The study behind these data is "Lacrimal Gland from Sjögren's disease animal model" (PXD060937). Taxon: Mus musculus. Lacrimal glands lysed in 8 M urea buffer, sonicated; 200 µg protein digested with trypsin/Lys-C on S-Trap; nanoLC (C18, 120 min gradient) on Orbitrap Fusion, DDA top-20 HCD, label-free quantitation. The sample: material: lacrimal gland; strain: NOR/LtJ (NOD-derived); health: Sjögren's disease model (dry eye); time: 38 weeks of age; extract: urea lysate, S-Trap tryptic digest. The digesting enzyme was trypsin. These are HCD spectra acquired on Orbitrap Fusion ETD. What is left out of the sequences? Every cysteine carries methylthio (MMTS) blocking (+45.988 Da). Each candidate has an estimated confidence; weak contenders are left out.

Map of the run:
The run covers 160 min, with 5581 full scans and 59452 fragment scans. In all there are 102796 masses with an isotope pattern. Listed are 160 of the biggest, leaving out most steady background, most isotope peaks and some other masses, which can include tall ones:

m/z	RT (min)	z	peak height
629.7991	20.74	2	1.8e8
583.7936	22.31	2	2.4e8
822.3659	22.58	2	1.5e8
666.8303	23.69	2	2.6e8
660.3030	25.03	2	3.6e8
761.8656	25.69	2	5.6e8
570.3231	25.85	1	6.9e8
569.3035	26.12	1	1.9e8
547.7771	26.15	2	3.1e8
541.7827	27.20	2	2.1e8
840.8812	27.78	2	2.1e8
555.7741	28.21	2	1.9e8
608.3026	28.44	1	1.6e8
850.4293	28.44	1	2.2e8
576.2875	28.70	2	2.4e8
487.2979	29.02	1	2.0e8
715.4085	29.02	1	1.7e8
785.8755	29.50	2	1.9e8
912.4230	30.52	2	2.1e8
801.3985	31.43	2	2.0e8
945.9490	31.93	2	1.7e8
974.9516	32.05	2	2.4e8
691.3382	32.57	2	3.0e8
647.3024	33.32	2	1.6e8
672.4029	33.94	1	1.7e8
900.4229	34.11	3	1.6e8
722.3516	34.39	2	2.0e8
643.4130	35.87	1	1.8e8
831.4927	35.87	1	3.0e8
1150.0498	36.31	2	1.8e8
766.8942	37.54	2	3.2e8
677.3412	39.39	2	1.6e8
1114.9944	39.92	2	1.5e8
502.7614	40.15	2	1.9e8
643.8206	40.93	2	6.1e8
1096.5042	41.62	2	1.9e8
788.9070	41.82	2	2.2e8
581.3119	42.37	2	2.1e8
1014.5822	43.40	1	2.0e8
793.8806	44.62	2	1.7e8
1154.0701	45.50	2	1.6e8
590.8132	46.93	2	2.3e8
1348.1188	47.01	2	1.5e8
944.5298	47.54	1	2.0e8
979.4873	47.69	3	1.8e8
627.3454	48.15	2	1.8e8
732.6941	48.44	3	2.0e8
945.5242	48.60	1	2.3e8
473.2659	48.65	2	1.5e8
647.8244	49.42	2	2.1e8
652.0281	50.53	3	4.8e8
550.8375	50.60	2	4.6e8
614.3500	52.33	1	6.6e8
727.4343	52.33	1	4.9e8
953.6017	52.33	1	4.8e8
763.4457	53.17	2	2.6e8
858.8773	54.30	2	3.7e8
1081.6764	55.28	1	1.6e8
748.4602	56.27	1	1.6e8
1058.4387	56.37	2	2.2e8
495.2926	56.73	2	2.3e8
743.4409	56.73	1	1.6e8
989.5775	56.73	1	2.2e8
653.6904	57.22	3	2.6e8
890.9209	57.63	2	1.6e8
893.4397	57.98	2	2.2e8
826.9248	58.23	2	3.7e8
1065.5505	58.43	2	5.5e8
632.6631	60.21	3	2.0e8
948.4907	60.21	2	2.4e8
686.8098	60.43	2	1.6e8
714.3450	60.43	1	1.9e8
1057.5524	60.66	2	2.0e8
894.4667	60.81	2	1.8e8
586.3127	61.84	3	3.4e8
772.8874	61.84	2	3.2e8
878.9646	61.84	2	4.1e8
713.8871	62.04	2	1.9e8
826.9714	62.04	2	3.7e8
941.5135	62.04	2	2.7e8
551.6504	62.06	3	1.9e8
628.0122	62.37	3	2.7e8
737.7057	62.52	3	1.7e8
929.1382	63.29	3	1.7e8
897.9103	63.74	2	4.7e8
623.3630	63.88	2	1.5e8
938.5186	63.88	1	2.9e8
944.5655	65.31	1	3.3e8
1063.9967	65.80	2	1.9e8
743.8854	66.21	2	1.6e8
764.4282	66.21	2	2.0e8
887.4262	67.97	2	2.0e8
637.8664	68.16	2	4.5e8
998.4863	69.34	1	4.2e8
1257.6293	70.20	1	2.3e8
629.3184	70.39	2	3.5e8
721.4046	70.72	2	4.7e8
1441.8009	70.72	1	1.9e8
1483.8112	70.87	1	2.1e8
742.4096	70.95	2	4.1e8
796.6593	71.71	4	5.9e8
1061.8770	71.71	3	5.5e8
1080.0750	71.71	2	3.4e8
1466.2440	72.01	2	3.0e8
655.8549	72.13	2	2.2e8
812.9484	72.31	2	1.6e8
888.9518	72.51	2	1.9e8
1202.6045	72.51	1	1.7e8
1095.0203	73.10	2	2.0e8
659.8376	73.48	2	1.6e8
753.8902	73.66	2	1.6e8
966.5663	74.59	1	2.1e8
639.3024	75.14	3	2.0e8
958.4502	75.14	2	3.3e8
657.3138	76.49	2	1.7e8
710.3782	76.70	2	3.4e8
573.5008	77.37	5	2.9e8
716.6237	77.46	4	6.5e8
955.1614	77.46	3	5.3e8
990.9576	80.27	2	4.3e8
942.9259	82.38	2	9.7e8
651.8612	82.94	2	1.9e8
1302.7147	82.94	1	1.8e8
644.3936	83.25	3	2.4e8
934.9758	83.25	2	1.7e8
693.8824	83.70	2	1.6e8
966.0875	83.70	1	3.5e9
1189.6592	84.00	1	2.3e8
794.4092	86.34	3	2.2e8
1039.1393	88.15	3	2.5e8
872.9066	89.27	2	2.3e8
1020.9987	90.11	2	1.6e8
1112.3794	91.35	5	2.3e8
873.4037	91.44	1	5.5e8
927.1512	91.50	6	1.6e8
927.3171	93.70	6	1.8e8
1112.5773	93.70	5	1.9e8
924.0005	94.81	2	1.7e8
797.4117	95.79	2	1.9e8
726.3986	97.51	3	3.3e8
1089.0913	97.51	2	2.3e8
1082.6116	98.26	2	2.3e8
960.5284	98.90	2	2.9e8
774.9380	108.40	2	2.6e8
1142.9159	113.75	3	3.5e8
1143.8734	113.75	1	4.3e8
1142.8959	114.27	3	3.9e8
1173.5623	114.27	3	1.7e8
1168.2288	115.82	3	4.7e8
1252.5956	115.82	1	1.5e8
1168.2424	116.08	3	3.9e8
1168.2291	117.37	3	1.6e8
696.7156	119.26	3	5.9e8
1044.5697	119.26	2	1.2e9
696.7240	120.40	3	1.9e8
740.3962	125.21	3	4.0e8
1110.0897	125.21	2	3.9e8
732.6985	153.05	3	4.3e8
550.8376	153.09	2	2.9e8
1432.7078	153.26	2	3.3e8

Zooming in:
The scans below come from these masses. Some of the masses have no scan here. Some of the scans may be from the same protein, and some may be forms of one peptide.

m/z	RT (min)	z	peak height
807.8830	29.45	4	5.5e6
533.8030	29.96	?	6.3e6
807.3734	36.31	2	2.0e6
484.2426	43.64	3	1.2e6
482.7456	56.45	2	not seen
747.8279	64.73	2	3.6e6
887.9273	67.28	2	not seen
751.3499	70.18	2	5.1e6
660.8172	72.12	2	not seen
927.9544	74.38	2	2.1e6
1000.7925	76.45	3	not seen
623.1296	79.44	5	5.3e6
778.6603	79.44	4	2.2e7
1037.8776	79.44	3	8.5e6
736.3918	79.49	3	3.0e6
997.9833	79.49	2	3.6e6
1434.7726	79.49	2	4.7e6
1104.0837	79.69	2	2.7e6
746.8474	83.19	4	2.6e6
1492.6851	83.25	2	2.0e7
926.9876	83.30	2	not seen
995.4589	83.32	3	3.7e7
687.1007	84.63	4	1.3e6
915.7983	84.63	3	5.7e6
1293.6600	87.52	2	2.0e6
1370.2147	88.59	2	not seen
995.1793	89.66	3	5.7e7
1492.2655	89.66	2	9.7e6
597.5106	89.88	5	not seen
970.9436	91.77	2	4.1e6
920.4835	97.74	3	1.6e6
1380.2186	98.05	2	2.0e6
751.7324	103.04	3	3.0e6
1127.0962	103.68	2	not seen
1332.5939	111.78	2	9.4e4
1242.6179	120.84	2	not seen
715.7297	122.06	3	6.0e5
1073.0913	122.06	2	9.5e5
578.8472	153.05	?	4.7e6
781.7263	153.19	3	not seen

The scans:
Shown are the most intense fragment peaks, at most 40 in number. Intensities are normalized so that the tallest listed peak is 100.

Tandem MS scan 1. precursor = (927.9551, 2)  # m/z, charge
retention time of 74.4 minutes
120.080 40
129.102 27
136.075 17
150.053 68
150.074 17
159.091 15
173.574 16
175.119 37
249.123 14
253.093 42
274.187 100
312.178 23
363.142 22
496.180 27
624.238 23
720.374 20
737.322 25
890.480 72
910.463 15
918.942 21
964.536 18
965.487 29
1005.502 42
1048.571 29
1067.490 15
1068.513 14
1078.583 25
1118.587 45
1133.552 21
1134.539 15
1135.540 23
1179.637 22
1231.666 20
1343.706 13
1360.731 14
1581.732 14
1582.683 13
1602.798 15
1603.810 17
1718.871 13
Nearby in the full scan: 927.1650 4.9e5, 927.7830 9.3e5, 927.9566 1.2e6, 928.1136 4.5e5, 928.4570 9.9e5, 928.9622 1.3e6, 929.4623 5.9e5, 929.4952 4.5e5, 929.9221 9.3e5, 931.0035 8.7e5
Fragment ions: 274.19: y2; 890.48: y8; 1118.59: y10; 1005.50: y9; 253.09: b2; 175.12: y1; 496.18: b4; 737.32: b6; 624.24: b5; 1135.54: b10; 363.14: b3-H2O; 918.94: parent-H2O++; 720.37: y6; 1231.67: y11; 1581.73: b14
Peptide call: HDQDQLLDGISMLDVR
Probability: 99%
From: TRPM8 channel-associated factor 2 (Tcaf2, Q921K8)

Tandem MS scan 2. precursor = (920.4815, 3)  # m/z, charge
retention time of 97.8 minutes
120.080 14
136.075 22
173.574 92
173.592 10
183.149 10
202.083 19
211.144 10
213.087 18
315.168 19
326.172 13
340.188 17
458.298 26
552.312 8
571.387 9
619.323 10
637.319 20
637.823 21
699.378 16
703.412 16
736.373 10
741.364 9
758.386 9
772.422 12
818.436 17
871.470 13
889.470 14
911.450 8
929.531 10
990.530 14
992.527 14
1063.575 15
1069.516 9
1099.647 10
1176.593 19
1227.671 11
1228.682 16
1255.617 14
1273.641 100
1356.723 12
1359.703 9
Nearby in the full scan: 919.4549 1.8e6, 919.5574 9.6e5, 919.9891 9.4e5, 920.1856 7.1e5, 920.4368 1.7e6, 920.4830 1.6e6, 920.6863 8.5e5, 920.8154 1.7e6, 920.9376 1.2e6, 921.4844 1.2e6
Fragment ions: 1273.64: y13; 136.08: imm(Y); 637.82: y13++ iso1; 637.32: y13++; 1176.59: y12; 202.08: b2; 315.17: b3; 818.44: y8; 340.19: internal-PLE; 703.41: y7; 889.47: y9; 1255.62: y13-H2O; 990.53: y10; 992.53: y19-H2O++; 871.47: b9; 211.14: internal-IP; 183.15: internal-IP-CO; 741.36: b8-NH3; 758.39: b8
Peptide call: SNLVGMGVIPLEYLPGETADSLGLTGR
Probability: 90%
From: Cytoplasmic aconitate hydratase (Aco1, P28271)

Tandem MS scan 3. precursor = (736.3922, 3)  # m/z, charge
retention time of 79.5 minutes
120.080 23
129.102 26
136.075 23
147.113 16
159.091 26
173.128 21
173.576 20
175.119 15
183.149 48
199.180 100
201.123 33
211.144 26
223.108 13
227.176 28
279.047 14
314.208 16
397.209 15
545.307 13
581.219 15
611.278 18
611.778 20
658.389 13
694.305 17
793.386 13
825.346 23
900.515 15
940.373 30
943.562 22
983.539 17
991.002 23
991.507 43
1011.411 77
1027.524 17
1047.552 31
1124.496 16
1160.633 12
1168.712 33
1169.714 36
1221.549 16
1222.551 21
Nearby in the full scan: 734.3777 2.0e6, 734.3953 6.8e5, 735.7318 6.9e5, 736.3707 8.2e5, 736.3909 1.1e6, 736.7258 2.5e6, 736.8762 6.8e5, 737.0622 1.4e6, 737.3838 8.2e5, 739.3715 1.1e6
Fragment ions: 199.18: a2; 991.51: y17++ iso1; 1169.71: y10 iso1; 1168.71: y10; 1047.55: y18++; 227.18: b2; 159.09: imm(W); 129.10: y1-H2O; 120.08: imm(F); 991.00: y17++; 943.56: y8; 147.11: y1; 314.21: internal-ITV
Peptide call: LICEATNFTPKPITVSWLK
Probability: 90%
From: Immunoglobulin heavy constant mu (Ighm, P01872)

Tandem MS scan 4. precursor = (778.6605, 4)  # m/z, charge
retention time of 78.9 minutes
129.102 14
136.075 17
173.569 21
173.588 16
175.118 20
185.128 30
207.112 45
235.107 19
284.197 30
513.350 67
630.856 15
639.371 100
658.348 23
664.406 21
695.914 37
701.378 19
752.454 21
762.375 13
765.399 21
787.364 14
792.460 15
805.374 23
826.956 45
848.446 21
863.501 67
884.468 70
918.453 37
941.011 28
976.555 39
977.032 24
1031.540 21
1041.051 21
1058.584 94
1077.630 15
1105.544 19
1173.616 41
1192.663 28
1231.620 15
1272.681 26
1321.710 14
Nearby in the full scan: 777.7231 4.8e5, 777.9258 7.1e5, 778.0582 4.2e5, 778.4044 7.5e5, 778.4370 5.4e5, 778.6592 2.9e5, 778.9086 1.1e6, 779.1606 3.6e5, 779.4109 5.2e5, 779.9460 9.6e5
Fragment ions: 639.37: y11++; 884.47: y15++; 513.35: y4; 826.96: y14++; 695.91: y12++; 918.45: b10; 185.13: internal-AL; 941.01: y16++; 805.37: b9; 1031.54: b11; 752.45: y13++; 1041.05: y18++; 175.12: y1; 630.86: y11-NH3++; 1231.62: b13; 787.36: b9-H2O
Peptide call: KDGSASGTTLLEALDCILPPTRPTDKPLR
Probability: 90%
From: Elongation factor 1-alpha 1 (Eef1a1, P10126)
Further peaks fit a co-eluting peptide: SFEDTIAQGITFVK, 2+, precursor 778.40. Ions: 235.11: b2; 664.41: y6; 792.46: y7; 863.50: y8; 1077.63: y10; 1192.66: y11; 1321.71: y12

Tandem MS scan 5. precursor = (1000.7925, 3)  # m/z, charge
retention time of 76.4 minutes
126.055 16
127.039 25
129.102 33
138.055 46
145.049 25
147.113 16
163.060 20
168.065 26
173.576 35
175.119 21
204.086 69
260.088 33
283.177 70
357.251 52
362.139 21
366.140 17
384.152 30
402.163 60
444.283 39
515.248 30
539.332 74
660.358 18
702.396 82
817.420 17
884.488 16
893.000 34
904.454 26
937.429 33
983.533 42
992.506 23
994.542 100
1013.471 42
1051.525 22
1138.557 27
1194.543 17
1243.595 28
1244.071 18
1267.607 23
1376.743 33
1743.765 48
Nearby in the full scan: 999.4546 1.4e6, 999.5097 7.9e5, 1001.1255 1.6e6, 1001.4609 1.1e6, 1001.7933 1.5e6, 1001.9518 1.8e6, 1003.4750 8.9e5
Fragment ions: 702.40: y6; 539.33: y5; 283.18: internal-PGK; 402.16: b5; 1743.77: y15; 1013.47: y18++; 260.09: b3; 384.15: b5-H2O; 515.25: b6; 1138.56: y10; 904.45: y8; 1267.61: y11; 1051.53: y9; 175.12: y1; 362.14: internal-VDM(ox); 817.42: y7
Peptide call: SGDAAIVDM(ox)VPGKPMCVESFSDYPPLGR
Probability: 90%
From: Elongation factor 1-alpha 1 (Eef1a1, P10126)

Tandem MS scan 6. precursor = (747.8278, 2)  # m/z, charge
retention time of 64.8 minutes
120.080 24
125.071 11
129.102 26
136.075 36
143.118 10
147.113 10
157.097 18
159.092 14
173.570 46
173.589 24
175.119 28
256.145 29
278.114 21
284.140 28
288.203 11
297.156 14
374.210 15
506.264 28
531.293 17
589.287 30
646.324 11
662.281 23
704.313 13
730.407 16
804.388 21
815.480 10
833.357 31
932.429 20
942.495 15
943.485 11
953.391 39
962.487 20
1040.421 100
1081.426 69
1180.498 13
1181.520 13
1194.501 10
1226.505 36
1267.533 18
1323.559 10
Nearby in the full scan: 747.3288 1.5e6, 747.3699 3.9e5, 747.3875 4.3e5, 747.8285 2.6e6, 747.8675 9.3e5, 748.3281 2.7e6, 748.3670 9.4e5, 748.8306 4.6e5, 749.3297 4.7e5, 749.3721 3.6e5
Fragment ions: 1081.43: y8; 833.36: y6; 589.29: y4; 175.12: y1; 129.10: a2; 932.43: y7; 157.10: b2; 1267.53: y10; 159.09: imm(W); 297.16: b4-H2O; 1180.50: y9; 704.31: y5
Peptide call: GVASVCVEDWNNR
Probability: 99%
From: Immunoglobulin heavy constant mu (Ighm, P01872)
Further peaks fit a co-eluting peptide: GLPWSCSADEVQR, 2+, precursor 747.33. Ions: 531.29: y4; 804.39: y7; 953.39: y8; 1040.42: y9; 1226.51: y10; 1323.56: y11

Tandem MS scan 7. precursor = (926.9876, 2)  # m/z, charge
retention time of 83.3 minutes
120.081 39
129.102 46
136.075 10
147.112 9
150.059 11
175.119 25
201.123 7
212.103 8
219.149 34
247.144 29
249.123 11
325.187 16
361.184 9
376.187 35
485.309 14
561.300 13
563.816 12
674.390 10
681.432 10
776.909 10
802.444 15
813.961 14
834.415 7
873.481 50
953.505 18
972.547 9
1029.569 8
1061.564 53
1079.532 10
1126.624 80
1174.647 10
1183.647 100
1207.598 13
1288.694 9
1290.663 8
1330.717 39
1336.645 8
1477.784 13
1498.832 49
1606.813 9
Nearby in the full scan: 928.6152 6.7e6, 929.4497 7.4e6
Fragment ions: 1183.65: y12; 1126.62: y11; 873.48: y8; 120.08: imm(F); 1330.72: y13; 376.19: b3; 219.15: a2; 247.14: b2; 175.12: y1; 325.19: internal-PGVA; 802.44: y7; 1477.78: y14; 561.30: y5; 563.82: y11++; 674.39: y6; 1606.81: y15; 972.55: y9; 361.18: y3; 1029.57: y10; 212.10: internal-GPG; 201.12: internal-LS
Peptide call: FVEFFGPGVAQLSIADR
Probability: 99%
From: Cytoplasmic aconitate hydratase (Aco1, P28271)

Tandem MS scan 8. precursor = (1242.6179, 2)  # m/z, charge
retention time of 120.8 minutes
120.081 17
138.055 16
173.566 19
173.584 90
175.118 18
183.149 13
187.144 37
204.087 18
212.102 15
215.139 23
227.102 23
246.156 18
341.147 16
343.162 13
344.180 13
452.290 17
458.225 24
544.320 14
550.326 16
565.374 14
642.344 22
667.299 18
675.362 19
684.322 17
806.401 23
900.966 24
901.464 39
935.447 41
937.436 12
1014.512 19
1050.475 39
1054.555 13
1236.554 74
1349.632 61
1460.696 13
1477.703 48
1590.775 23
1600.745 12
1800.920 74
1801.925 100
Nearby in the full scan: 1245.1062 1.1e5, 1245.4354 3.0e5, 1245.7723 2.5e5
Fragment ions: 1801.93: y15 iso1; 1800.92: y15; 1236.55: y10; 1349.63: y11; 1477.70: y12; 935.45: y8; 1050.48: y9; 901.46: y15++ iso1; 187.14: a2; 458.23: b4; 900.97: y15++; 806.40: y7; 1590.78: y13; 227.10: internal-PE; 215.14: b2; 675.36: y6; 667.30: b6-NH3; 175.12: y1; 246.16: y2; 452.29: internal-PLLQ; 684.32: b6; 341.15: internal-ENP; 550.33: internal-PEPLL; 212.10: internal-NP; 544.32: y5; 565.37: internal-PLLQL; 344.18: b3
Peptide call: TLENPEPLLQLWDEMMQAVAR
Probability: 99%
From: TRPM8 channel-associated factor 2 (Tcaf2, Q921K8)

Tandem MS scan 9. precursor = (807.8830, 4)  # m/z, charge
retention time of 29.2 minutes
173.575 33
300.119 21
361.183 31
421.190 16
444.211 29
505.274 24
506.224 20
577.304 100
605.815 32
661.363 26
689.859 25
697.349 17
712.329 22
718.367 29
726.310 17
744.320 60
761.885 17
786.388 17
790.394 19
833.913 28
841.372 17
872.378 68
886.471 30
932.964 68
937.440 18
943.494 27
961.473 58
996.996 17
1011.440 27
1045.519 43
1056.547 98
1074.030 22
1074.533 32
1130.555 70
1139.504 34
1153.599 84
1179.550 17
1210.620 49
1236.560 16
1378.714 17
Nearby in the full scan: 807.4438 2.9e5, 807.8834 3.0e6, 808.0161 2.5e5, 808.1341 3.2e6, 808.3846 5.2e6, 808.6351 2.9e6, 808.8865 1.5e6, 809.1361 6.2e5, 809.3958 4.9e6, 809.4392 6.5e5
Fragment ions: none made
Peptide call: unidentified

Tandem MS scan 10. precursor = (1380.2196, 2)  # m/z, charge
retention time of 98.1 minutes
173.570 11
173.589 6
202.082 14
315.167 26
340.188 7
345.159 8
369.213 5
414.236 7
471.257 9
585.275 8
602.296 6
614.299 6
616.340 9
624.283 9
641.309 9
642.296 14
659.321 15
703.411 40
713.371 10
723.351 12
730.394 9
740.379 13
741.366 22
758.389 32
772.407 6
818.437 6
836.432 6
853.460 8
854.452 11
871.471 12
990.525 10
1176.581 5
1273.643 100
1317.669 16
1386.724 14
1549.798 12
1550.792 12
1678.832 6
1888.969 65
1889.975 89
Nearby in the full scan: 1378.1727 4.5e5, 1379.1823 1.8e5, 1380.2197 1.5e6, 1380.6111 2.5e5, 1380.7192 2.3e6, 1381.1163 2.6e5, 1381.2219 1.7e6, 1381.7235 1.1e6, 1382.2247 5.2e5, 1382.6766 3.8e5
The same neutral mass as scan 2, at another charge and at about the same time. Recurring here: that scan's b3, b8, b9, y7, y8, y10, y12 and y13.
Fragment ions: 1273.64: y13; 1889.98: y18 iso1; 1888.97: y18; 703.41: y7; 758.39: b8; 315.17: b3; 741.37: b8-NH3; 659.32: b7; 202.08: b2; 642.30: b7-NH3; 1386.72: y14; 740.38: b8-H2O; 1550.79: y15 iso1; 871.47: b9; 1549.80: y15; 854.45: b9-NH3; 990.53: y10; 730.39: a8; 616.34: internal-PLEYL; 641.31: b7-H2O; 471.26: b5; 853.46: b9-H2O; 585.28: b6-NH3; 345.16: internal-VGMG; 414.24: b4; 340.19: internal-PLE; 602.30: b6; 1678.83: y16; 818.44: y8; 1176.58: y12
Peptide call: SNLVGMGVIPLEYLPGETADSLGLTGR
Probability: 99%
From: Cytoplasmic aconitate hydratase (Aco1, P28271)

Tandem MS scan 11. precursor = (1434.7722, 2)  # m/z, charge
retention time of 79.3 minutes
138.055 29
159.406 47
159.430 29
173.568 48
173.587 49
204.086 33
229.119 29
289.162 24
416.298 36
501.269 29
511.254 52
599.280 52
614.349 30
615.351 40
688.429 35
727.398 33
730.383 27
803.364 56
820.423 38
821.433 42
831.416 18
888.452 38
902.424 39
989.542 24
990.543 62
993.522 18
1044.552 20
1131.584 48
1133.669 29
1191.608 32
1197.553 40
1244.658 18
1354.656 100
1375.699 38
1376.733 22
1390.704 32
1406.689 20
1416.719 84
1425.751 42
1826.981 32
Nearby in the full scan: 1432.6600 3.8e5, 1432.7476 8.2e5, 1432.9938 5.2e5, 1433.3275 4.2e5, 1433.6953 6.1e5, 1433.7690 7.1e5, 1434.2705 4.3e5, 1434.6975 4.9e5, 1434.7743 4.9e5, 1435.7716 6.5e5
Fragment ions: 1131.58: y11; 1425.75: parent-NH3++; 1375.70: y13; 888.45: y8; 416.30: y3; 727.40: b8; 1826.98: y17; 229.12: b2; 1044.55: y10; 1244.66: y12
Peptide call: EVILSGGAINSPQLLMLSGVGNADDLRK isolated at M+1
Probability: 90%
From: Choline dehydrogenase, mitochondrial (Chdh, Q8BJ64)

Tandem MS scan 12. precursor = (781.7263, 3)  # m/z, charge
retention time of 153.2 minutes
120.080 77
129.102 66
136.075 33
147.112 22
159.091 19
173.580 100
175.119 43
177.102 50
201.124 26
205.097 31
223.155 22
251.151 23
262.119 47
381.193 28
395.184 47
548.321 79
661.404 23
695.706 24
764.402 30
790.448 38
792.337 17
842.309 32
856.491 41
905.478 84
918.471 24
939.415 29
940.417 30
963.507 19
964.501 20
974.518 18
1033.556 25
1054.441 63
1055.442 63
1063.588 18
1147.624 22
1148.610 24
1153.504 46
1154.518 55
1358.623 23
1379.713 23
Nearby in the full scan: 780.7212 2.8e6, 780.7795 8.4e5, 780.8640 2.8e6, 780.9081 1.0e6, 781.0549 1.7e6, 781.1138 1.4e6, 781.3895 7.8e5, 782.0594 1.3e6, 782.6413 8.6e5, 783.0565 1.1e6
Fragment ions: 905.48: y7; 548.32: y4; 395.18: b3; 175.12: y1; 790.45: y6; 136.08: imm(Y); 661.40: y5; 1379.71: y11; 1147.62: y9; 159.09: imm(W); 963.51: b9; 974.52: y17++
Peptide call: WAHLDIAGVMTNKDEIPYLR isolated at M+1
Probability: 40%
Runners-up: WAHLDIAGVMTN(deam)KDEIPYLR, 40%
From: Cytosol aminopeptidase (Lap3, Q9CPY7), if the peptide is right

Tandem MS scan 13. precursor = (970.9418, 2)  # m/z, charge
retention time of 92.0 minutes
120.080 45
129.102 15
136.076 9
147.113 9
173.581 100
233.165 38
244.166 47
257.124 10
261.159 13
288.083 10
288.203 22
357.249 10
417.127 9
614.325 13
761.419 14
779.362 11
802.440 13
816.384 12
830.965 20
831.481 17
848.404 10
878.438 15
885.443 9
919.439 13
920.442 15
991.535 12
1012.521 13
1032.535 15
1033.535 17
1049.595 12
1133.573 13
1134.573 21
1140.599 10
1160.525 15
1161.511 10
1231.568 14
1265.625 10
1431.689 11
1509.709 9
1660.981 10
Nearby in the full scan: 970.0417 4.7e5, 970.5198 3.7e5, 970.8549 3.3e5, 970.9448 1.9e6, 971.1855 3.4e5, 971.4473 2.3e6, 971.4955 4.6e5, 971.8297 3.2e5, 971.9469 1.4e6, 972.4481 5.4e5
Fragment ions: 244.17: y2; 120.08: imm(F); 233.17: a2; 1033.54: y9 iso1; 129.10: y1-H2O; 1032.54: y9; 1133.57: y10; 919.44: y8; 261.16: b2; 848.40: y7; 357.25: y3; 288.08: internal-DGD; 147.11: y1; 417.13: internal-DGDE
Peptide call: FLDGDEMTLADCNLLPK
Probability: 99%
From: Chloride intracellular channel protein 4 (Clic4, Q9QYB1)

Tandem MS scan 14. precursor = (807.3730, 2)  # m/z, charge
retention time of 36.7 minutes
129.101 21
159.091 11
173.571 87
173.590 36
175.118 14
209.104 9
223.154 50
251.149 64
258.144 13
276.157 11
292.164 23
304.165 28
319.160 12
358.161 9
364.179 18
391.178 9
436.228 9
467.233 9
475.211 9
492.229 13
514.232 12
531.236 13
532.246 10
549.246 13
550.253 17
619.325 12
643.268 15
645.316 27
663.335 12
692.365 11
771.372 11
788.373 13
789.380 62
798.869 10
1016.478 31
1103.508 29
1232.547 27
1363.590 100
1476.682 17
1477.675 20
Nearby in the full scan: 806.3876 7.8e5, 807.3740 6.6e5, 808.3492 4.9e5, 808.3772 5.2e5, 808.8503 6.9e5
Fragment ions: 1363.59: y12; 251.15: b2; 223.15: a2; 1016.48: y9; 1103.51: y10; 1232.55: y11; 1477.68: y13 iso1; 364.18: b3-H2O; 1476.68: y13; 175.12: y1
Peptide call: HLMESPANEMTPTR
Probability: 90%
From: Cytosol aminopeptidase (Lap3, Q9CPY7)

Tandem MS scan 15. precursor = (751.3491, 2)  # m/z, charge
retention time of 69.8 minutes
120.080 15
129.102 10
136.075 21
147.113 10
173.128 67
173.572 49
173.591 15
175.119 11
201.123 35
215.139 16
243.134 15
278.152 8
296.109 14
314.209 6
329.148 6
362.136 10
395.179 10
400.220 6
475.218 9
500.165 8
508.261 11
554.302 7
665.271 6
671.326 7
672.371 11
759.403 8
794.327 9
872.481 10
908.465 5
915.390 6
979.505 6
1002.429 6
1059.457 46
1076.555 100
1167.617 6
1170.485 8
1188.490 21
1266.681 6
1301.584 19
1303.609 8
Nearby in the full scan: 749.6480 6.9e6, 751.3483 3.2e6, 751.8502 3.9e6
Fragment ions: 173.13: a2; 1059.46: y9; 201.12: b2; 136.08: imm(Y); 1188.49: y10; 1301.58: y11; 215.14: internal-LE-CO; 243.13: internal-LE; 296.11: y2; 508.26: y4; 147.11: y1; 395.18: y3; 129.10: y1-H2O; 1170.49: y10-H2O; 671.33: y5; 314.21: b3; 1002.43: y8; 915.39: y7
Peptide call: SILEGSDEYLVCK
Probability: 99%
From: Immunoglobulin heavy constant mu (Ighm, P01872)

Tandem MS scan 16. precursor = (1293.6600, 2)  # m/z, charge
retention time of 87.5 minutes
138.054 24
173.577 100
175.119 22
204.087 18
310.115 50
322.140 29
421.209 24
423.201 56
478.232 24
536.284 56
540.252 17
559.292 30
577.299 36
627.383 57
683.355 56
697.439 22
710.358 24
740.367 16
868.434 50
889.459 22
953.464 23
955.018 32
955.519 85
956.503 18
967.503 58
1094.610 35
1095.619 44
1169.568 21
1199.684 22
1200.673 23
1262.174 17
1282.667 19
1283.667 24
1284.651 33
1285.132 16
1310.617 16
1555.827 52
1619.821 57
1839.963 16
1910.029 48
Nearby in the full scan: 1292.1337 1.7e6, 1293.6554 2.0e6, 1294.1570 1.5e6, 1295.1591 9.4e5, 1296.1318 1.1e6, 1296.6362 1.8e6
Fragment ions: 967.50: b9; 1619.82: y14; 423.20: b4; 683.36: b6; 536.28: b5; 1555.83: y14-CH4SO; 310.12: b3; 868.43: b8; 1284.65: parent-H2O++; 953.46: y8; 175.12: y1; 889.46: y8-CH4SO; 1285.13: parent-NH3++; 740.37: b7; 1310.62: y11; 1839.96: y17-CH4SO
Peptide call: DGHLLFGQVPLVEIDGMM(ox)LTQTR
Probability: 45%
Runners-up: DGHLLFGQVPLVEIDGM(ox)MLTQTR, 40%
From: Glutathione S-transferase A4 (Gsta4, P24472)
Further peaks fit a co-eluting peptide: SYAVVGVPPDVMGIGPAYAIPAALQK, 2+, precursor 1292.70. Ions: 322.14: b3; 421.21: b4; 577.30: b6; 627.38: y6; 1199.68: y12

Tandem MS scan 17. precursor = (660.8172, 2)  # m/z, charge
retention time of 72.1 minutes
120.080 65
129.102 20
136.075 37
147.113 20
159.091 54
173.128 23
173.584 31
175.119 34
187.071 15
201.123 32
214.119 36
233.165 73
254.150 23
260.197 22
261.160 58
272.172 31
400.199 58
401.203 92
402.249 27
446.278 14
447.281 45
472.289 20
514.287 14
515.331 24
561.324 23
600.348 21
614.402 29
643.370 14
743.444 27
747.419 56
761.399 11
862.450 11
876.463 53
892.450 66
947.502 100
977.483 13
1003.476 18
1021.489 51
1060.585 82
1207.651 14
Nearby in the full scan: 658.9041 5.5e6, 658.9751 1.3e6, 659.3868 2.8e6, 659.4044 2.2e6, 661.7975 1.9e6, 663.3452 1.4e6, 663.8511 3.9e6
Fragment ions: 892.45: y7; 1021.49: y8; 175.12: y1; 614.40: y5; 402.25: y3; 743.44: y6; 515.33: y4; 1003.48: y8-H2O; 187.07: b2
Peptide call: EGIECEVINLR
Probability: 99%
From: Pyruvate dehydrogenase E1 component subunit beta, mitochondrial (Pdhb, Q9D051)
Further peaks fit a co-eluting peptide: LFLAEFQSIPR, 2+, precursor 660.87. Ions: 261.16: b2; 272.17: y2; 472.29: y4; 600.35: y5; 747.42: y6; 876.46: y7; 947.50: y8; 1060.59: y9; 1207.65: y10

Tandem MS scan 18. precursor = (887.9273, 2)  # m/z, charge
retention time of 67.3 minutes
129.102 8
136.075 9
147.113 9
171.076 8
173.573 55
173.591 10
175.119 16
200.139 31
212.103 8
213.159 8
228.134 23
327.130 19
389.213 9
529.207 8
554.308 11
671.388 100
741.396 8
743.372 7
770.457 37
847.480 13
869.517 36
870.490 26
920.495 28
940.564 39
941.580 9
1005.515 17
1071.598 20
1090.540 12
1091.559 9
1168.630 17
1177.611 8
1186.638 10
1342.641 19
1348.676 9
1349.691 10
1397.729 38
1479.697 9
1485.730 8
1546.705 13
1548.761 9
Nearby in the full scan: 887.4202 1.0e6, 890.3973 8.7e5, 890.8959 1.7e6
Fragment ions: none made
Peptide call: unidentified
Several fragments fit a peptide of similar m/z: NICPNDMAVVPITANR, 2+, precursor 887.43. Ions: 175.12: y1; 228.13: b2; 671.39: y6; 770.46: y7; 869.52: y8; 1071.60: y10; 1397.73: y13

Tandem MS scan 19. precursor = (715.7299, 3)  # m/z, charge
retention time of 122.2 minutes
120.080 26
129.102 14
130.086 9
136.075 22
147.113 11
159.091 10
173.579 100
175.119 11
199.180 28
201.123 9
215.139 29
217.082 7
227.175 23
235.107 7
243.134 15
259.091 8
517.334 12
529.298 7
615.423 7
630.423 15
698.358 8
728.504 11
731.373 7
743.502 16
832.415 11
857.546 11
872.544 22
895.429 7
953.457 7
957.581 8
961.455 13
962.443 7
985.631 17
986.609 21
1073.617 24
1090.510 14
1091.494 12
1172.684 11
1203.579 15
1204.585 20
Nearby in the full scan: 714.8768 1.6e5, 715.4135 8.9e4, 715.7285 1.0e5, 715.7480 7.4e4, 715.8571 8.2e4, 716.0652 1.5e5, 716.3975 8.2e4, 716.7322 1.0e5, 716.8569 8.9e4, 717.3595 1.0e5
Fragment ions: 215.14: a2; 872.54: y8; 985.63: y9; 743.50: y7; 630.42: y6; 243.13: b2; 129.10: y1-H2O; 517.33: y5; 147.11: y1; 201.12: y2-NH3; 130.09: y1-NH3; 698.36: b7-H2O
Peptide call: EIAGTLMESEVLEILSVLAK
Probability: 90%
From: Protein unc-45 homolog A (Unc45a, Q99KD5)

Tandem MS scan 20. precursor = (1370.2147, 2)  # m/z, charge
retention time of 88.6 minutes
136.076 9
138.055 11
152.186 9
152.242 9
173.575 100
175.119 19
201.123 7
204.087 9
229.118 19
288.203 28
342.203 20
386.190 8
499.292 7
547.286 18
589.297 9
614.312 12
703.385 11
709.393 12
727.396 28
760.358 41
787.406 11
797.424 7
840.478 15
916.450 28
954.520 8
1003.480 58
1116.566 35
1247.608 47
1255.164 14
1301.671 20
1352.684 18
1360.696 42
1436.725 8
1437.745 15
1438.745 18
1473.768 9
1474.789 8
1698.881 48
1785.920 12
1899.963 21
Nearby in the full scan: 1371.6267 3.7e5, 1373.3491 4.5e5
Fragment ions: 1003.48: y10; 1698.88: y16; 1247.61: y12; 1360.70: y13; 760.36: y7; 1116.57: y11; 288.20: y2; 727.40: b8; 916.45: y9; 1899.96: y18; 342.20: b3; 175.12: y1; 229.12: b2; 840.48: b9; 709.39: b8-H2O; 1785.92: y17; 1473.77: y14; 589.30: y5; 954.52: b10; 201.12: a2
Peptide call: EVILSGGAINSPQLLMLSGVGNADDLR
Probability: 99%
From: Choline dehydrogenase, mitochondrial (Chdh, Q8BJ64)

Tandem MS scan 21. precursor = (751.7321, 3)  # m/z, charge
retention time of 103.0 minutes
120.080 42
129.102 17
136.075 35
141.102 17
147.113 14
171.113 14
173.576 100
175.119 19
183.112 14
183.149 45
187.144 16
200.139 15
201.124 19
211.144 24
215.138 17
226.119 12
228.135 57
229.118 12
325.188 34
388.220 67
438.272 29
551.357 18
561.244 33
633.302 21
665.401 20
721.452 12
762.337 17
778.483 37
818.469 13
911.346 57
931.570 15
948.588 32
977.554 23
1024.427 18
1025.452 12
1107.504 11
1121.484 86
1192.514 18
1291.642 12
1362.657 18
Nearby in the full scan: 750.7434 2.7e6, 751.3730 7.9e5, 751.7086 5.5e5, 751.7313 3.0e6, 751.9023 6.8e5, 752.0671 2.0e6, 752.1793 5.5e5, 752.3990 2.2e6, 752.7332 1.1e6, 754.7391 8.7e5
Fragment ions: 1121.48: y10; 388.22: y4; 911.35: y8; 228.14: b2; 183.15: internal-LP-CO; 778.48: b7; 325.19: internal-NLP; 561.24: y10++; 948.59: b9; 438.27: b4; 211.14: internal-LP; 633.30: y6; 665.40: b6; 551.36: b5; 1192.51: y11; 1024.43: y9; 129.10: y1-H2O; 931.57: b9-NH3; 200.14: a2; 147.11: y1; 171.11: internal-IG
Peptide call: LNLPINIIGLAPLCENMPSGK
Probability: 98%
From: Cytosol aminopeptidase (Lap3, Q9CPY7)

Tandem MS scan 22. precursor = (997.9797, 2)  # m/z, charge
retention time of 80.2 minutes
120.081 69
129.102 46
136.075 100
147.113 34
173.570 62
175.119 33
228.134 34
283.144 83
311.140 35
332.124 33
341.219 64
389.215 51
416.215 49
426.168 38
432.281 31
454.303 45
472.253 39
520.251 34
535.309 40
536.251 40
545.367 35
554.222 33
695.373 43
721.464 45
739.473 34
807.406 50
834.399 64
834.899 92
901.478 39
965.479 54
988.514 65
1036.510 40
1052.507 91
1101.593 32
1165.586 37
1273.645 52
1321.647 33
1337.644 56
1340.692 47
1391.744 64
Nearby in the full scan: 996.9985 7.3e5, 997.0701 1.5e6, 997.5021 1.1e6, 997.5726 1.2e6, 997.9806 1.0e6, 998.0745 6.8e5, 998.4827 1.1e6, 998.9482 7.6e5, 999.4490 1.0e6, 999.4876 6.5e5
Fragment ions: 129.10: y1-H2O; 535.31: y5; 147.11: y1
Peptide call: MESEQSADEVLAAVSTSLK
Probability: 60%
From: Ectonucleoside triphosphate diphosphohydrolase 1 (Entpd1, P55772), if the peptide is right
Further peaks fit a co-eluting peptide: YFDSFGDLSSASAIM(ox)GNAK, 2+, precursor 998.95. Ions: 311.14: b2; 389.22: y4; 426.17: b3; 536.25: y5; 807.41: y8; 965.48: y10; 1052.51: y11; 1165.59: y12; 1337.64: y14

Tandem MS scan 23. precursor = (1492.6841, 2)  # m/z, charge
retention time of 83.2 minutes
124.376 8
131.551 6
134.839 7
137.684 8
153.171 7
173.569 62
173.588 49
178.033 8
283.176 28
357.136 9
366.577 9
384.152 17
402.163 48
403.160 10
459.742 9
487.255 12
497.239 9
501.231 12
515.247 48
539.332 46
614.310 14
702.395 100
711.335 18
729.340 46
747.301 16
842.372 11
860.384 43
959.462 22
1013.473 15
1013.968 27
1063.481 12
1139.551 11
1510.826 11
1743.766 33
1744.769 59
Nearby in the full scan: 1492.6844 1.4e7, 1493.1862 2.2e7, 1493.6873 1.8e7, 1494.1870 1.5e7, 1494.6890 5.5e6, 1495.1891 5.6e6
Against scan 5, the neutral mass is about 16.00 Da lighter. Recurring here: that scan's b5, b6, y5, y6, y15 and y18++.
Fragment ions: 702.40: y6; 1744.77: y15 iso1; 515.25: b6; 402.16: b5; 729.34: b8; 539.33: y5; 860.38: b9; 1743.77: y15; 283.18: internal-PGK; 1013.97: y18++ iso1; 959.46: b10; 711.34: b8-H2O; 384.15: b5-H2O; 1013.47: y18++; 614.31: b7; 487.26: a6; 842.37: b9-H2O; 497.24: b6-H2O
Peptide call: SGDAAIVDMVPGKPMCVESFSDYPPLGR
Probability: 90%
From: Elongation factor 1-alpha 1 (Eef1a1, P10126)

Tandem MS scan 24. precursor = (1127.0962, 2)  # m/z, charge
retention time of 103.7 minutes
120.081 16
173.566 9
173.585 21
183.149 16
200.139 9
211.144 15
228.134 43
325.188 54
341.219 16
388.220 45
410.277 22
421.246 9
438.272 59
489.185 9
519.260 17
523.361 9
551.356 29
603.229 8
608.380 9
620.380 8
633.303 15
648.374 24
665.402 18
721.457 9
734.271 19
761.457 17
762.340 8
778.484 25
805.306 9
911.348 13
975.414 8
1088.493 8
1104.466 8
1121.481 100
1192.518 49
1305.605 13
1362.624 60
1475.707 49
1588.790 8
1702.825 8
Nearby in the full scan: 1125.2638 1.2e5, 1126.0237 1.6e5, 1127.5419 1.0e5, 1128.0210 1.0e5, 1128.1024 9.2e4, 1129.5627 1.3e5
Same neutral mass as scan 21, in a different charge state. Recurring here: scan 21's b5, b6, b7, y4, y6, y8, y10 and y11.
Fragment ions: 1121.48: y10; 1362.62: y13; 438.27: b4; 325.19: internal-NLP; 1475.71: y14; 1192.52: y11; 388.22: y4; 228.13: b2; 551.36: b5; 778.48: b7; 648.37: b6-NH3; 410.28: a4; 734.27: internal-PLCENM; 665.40: b6; 761.46: b7-NH3; 519.26: y5; 341.22: b3; 183.15: internal-LP-CO; 633.30: y6; 211.14: internal-LP; 1305.61: y12; 911.35: y8; 523.36: a5; 200.14: a2; 489.19: internal-PLCE; 421.25: b4-NH3; 608.38: internal-PINIIG; 1702.83: y16; 762.34: y7; 603.23: internal-PLCEN; 1588.79: y15
Peptide call: LNLPINIIGLAPLCENMPSGK
Probability: 99%
From: Cytosol aminopeptidase (Lap3, Q9CPY7)

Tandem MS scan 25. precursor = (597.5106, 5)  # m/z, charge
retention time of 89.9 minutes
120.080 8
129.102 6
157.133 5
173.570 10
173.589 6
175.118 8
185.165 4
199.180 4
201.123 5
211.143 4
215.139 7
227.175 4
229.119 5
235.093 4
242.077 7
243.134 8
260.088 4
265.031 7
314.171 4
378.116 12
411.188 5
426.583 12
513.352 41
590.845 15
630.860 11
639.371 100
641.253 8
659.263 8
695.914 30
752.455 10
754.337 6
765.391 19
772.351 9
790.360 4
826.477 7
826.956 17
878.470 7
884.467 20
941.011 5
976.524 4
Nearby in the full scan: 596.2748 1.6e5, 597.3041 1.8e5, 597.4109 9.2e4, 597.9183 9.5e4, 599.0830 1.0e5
Relative to scan 4, this peptide measures about 128.10 Da lighter. The peaks in common include scan 4's y1, y4, y11++, y12++, y13++, y14++, y15++ and y16++. Shifted by that mass: scan 4's b10 to 790.36 (b9 here).
Fragment ions: 639.37: y11++; 513.35: y4; 695.91: y12++; 884.47: y15++; 826.96: y14++; 590.85: y10++; 378.12: internal-LDC; 426.58: y11+++; 630.86: y11-NH3++; 752.46: y13++; 772.35: b9-H2O; 659.26: b8-H2O; 175.12: y1; 243.13: internal-LE; 215.14: internal-TL; 242.08: b3-H2O; 265.03: internal-DC; 826.48: y7; 229.12: internal-LD; 201.12: internal-LD-CO; 941.01: y16++; 260.09: b3; 314.17: internal-LEA; 976.52: y17++; 790.36: b9; 199.18: internal-LL-CO; 211.14: internal-LP; 227.18: internal-LL
Peptide call: DGSASGTTLLEALDCILPPTRPTDKPLR
Probability: 90%
From: Elongation factor 1-alpha 1 (Eef1a1, P10126)

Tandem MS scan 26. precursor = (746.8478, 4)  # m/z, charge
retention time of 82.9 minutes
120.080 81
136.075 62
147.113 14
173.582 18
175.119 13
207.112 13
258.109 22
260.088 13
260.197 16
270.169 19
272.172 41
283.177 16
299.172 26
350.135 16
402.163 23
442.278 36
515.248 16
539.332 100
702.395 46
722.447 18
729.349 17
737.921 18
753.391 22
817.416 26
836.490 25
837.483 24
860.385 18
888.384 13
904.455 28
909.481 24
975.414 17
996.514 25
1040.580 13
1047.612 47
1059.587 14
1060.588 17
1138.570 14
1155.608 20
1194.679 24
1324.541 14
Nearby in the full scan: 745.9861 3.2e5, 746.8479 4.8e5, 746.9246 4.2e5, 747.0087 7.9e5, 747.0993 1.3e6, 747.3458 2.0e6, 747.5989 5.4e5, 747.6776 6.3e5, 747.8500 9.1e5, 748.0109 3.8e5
Same neutral mass as scan 23, at another charge and at about the same time. The peaks in common include that scan's b5, b6, b8, b9, y5 and y6.
Fragment ions: 539.33: y5; 120.08: imm(F); 136.08: imm(Y); 702.40: y6; 442.28: y4; 904.46: y8; 817.42: y7; 402.16: b5; 258.11: internal-DAA; 270.17: y5++; 860.39: b9; 729.35: b8; 515.25: b6; 350.14: internal-FSD; 283.18: internal-PGK; 260.09: b3; 175.12: y1
Peptide call: SGDAAIVDMVPGKPMCVESFSDYPPLGR
Probability: 90%
From: Elongation factor 1-alpha 1 (Eef1a1, P10126)

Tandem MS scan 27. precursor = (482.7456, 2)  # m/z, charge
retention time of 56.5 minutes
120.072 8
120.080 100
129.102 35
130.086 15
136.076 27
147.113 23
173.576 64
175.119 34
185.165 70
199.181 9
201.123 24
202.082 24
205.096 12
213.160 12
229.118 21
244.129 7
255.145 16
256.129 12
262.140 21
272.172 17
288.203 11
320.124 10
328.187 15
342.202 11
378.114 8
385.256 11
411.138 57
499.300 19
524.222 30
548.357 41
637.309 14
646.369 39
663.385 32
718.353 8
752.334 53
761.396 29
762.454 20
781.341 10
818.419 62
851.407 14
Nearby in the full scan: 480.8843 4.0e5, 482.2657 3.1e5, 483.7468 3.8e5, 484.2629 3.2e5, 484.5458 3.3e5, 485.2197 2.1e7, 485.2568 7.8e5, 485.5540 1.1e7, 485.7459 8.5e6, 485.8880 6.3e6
Fragment ions: 185.17: a2; 411.14: y3; 752.33: y6; 129.10: y1-H2O; 524.22: y4; 147.11: y1; 262.14: y2; 328.19: b3; 130.09: y1-NH3; 637.31: y5; 851.41: y7; 213.16: b2; 342.20: internal-DII; 378.11: internal-ICD; 244.13: y2-H2O
Peptide call: LVDIICDK
Probability: 99%
From: Ras-related protein Rab-3D (Rab3d, P35276) (or a close relative)

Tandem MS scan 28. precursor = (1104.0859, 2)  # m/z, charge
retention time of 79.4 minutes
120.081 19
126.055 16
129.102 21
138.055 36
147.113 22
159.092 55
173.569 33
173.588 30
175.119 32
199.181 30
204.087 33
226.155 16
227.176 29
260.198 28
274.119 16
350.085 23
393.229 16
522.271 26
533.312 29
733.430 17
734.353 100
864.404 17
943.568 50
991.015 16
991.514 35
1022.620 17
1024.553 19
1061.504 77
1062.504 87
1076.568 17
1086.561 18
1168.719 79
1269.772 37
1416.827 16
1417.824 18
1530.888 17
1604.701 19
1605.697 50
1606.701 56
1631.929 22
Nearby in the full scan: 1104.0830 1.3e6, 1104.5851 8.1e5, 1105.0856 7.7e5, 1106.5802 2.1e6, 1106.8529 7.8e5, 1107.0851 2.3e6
The same neutral mass as scan 3, at another charge and at about the same time. The peaks in common include scan 3's b2, y1, y8, y10 and y17++.
Fragment ions: 1168.72: y10; 159.09: imm(W); 943.57: y8; 1269.77: y11; 991.51: y17++ iso1; 199.18: a2; 533.31: y4; 227.18: b2; 260.20: y2; 350.09: internal-CEA; 147.11: y1; 1631.93: y14; 129.10: y1-H2O; 120.08: imm(F); 1417.82: y12 iso1; 733.43: y6; 1530.89: y13; 1416.83: y12; 991.02: y17++
Peptide call: LICEATNFTPKPITVSWLK
Probability: 99%
From: Immunoglobulin heavy constant mu (Ighm, P01872)

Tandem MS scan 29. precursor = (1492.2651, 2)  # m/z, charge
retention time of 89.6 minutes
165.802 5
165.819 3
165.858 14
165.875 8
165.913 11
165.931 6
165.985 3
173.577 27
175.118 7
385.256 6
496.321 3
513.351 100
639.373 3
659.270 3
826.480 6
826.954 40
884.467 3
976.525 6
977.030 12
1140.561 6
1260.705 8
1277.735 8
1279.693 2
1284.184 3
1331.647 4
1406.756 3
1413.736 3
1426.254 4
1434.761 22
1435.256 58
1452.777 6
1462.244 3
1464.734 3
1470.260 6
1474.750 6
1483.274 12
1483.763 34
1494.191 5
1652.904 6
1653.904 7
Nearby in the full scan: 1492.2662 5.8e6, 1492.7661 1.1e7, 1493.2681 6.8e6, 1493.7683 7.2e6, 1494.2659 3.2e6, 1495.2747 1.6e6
The same neutral mass as scan 25, in a different charge state and at about the same time. The peaks in common include scan 25's y1, y4, y7, y14++, y15++ and y17++.
Fragment ions: 513.35: y4; 1435.26: y27++ iso1; 826.95: y14++; 1483.76: parent-NH3++; 1434.76: y27++; 977.03: y17++ iso1; 1483.27: parent-H2O++; 1260.71: y11-NH3; 1277.74: y11; 175.12: y1; 1653.90: y14 iso1; 385.26: y3; 976.53: y17++; 826.48: y7; 1652.90: y14; 1331.65: b14; 884.47: y15++; 659.27: b8-H2O; 496.32: y4-NH3
Peptide call: DGSASGTTLLEALDCILPPTRPTDKPLR
Probability: 90%
From: Elongation factor 1-alpha 1 (Eef1a1, P10126)

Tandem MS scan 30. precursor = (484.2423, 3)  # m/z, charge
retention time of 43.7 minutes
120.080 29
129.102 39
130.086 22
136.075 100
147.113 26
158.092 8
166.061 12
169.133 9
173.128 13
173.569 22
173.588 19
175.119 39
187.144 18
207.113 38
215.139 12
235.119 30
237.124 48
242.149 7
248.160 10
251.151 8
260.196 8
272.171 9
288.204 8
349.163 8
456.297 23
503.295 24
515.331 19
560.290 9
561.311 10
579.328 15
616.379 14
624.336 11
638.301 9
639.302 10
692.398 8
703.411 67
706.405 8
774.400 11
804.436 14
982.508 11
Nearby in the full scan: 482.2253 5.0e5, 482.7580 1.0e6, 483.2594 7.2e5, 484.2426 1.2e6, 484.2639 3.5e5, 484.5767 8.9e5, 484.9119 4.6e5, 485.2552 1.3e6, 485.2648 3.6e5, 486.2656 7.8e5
Fragment ions: 136.08: imm(Y); 129.10: y1-H2O; 207.11: a2; 120.08: imm(F); 147.11: y1; 130.09: y1-NH3; 982.51: y8; 624.34: y5; 248.16: y2; 560.29: y9++; 349.16: internal-PHN
Peptide call: AYPHNLMTFQTK
Probability: 90%
From: Translocating chain-associated membrane protein 1 (Tram1, Q91V04)

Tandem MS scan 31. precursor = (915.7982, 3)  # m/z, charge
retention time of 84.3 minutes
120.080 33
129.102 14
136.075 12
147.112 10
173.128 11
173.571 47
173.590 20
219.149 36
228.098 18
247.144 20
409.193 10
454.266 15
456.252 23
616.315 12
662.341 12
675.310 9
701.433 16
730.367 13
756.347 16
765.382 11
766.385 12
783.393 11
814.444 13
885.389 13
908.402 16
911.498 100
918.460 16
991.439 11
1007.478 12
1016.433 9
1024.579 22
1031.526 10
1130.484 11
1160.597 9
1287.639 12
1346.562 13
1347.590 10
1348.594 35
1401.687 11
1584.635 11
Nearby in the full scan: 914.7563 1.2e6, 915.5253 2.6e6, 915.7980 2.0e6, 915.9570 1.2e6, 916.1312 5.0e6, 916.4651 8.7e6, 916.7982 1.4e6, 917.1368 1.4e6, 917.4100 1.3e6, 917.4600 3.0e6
Against scan 4, this peptide measures about 366.24 Da lighter. Recurring here: that scan's b10 and b11. Shifted by that mass, divided by the ion's charge: scan 4's y4 to 147.11 (y1 here), y11++ to 456.25 (y8++ here).
Fragment ions: 911.50: y8; 456.25: y8++; 1024.58: y9; 918.46: b10; 129.10: y1-H2O; 814.44: y7; 730.37: b15++; 616.32: b13++; 1401.69: y12; 1031.53: b11; 147.11: y1; 1160.60: b12
Peptide call: KDGSASGTTLLEALDCILPPTRPTDK
Probability: 90%
From: Elongation factor 1-alpha 1 (Eef1a1, P10126)

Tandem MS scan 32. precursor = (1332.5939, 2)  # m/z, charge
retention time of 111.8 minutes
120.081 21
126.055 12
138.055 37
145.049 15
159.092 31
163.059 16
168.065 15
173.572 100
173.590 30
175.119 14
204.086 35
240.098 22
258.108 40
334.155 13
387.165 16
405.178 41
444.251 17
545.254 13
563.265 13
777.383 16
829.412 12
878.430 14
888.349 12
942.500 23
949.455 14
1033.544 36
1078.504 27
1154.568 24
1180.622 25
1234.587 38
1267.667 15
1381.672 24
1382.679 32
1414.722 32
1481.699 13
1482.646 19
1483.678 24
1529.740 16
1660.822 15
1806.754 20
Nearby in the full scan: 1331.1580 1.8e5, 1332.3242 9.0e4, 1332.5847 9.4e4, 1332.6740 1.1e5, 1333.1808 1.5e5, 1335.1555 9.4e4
Fragment ions: 405.18: b3; 258.11: b2; 1234.59: y12; 1382.68: y13 iso1; 159.09: imm(W); 1078.50: y10; 1381.67: y13; 240.10: b2-H2O; 120.08: imm(F); 1806.75: y16; 444.25: y4-H2O; 387.17: b3-H2O; 777.38: y7; 949.46: y9; 878.43: y8; 175.12: y1
Peptide call: EQFWPAVCEFFGVEATGEESSIR
Probability: 90%
From: NADPH--cytochrome P450 reductase (Por, P37040)

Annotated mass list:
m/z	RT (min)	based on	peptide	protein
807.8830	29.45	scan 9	no label	-
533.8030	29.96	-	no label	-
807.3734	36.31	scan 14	HLMESPANEMTPTR	Lap3
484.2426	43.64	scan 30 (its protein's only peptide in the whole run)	AYPHNLMTFQTK	Tram1 (rests on one peptide)
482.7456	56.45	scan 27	LVDIICDK	Rab3d (or a close relative)
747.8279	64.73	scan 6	GVASVCVEDWNNR	Ighm
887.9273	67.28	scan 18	no label	-
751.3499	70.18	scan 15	SILEGSDEYLVCK	Ighm
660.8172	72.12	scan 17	EGIECEVINLR	Pdhb
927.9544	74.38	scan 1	HDQDQLLDGISMLDVR	Tcaf2
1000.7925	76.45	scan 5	SGDAAIVDM(ox)VPGKPMCVESFSDYPPLGR	Eef1a1
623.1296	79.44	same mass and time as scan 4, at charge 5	KDGSASGTTLLEALDCILPPTRPTDKPLR	Eef1a1
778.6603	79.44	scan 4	KDGSASGTTLLEALDCILPPTRPTDKPLR	Eef1a1
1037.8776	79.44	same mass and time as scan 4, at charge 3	KDGSASGTTLLEALDCILPPTRPTDKPLR	Eef1a1
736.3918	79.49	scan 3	LICEATNFTPKPITVSWLK	Ighm
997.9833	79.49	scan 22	MESEQSADEVLAAVSTSLK (uncertain)	Entpd1, if the peptide is right
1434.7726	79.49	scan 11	EVILSGGAINSPQLLMLSGVGNADDLRK isolated at M+1	Chdh
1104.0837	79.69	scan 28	LICEATNFTPKPITVSWLK	Ighm
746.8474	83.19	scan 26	SGDAAIVDMVPGKPMCVESFSDYPPLGR	Eef1a1
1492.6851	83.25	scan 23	SGDAAIVDMVPGKPMCVESFSDYPPLGR	Eef1a1
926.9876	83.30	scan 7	FVEFFGPGVAQLSIADR	Aco1
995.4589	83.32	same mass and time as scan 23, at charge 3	SGDAAIVDMVPGKPMCVESFSDYPPLGR	Eef1a1
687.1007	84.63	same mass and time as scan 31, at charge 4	KDGSASGTTLLEALDCILPPTRPTDK	Eef1a1
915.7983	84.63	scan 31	KDGSASGTTLLEALDCILPPTRPTDK	Eef1a1
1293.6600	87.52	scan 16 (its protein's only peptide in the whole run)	DGHLLFGQVPLVEIDGMM(ox)LTQTR (site uncertain)	Gsta4 (rests on one peptide)
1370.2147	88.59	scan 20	EVILSGGAINSPQLLMLSGVGNADDLR	Chdh
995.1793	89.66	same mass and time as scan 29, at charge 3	DGSASGTTLLEALDCILPPTRPTDKPLR	Eef1a1
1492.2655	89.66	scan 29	DGSASGTTLLEALDCILPPTRPTDKPLR	Eef1a1
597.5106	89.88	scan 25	DGSASGTTLLEALDCILPPTRPTDKPLR	Eef1a1
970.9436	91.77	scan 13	FLDGDEMTLADCNLLPK	Clic4
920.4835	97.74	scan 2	SNLVGMGVIPLEYLPGETADSLGLTGR	Aco1
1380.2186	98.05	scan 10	SNLVGMGVIPLEYLPGETADSLGLTGR	Aco1
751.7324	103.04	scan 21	LNLPINIIGLAPLCENMPSGK	Lap3
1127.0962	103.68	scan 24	LNLPINIIGLAPLCENMPSGK	Lap3
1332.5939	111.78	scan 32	EQFWPAVCEFFGVEATGEESSIR	Por
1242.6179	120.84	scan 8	TLENPEPLLQLWDEMMQAVAR	Tcaf2
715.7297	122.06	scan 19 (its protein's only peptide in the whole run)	EIAGTLMESEVLEILSVLAK	Unc45a (rests on one peptide)
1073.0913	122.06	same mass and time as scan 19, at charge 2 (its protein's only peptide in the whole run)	EIAGTLMESEVLEILSVLAK	Unc45a (rests on one peptide)
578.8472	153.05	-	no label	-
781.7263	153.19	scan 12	WAHLDIAGVMTNKDEIPYLR isolated at M+1 (only a guess)	Lap3, if the peptide is right

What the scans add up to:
- Scans 1 and 8: 2 peptides of TRPM8 channel-associated factor 2 (Tcaf2, Q921K8). These scans cover residues 215-230 and 681-701 of its 919 residues.
- Scans 2, 7 and 10: 2 peptides of Cytoplasmic aconitate hydratase (Aco1, P28271). These scans cover residues 277-293 and 806-832 of its 889 residues.
- Scans 3, 6, 15 and 28: 3 peptides of Immunoglobulin heavy constant mu (Ighm, P01872). These scans cover residues 77-89, 133-151 and 287-299 of its 454 residues.
- Scans 4, 5, 23, 25, 26, 29 and 31: 4 peptides of Elongation factor 1-alpha 1 (Eef1a1, P10126). These scans cover residues 219-247 and 396-423 of its 462 residues.
- Scans 11 and 20: 2 peptides of Choline dehydrogenase, mitochondrial (Chdh, Q8BJ64). These scans cover residues 293-320 of its 596 residues.
- Scans 14, 21 and 24: 2 peptides of Cytosol aminopeptidase (Lap3, Q9CPY7). These scans cover residues 201-214 and 322-342 of its 519 residues. Scan 12 may belong here too.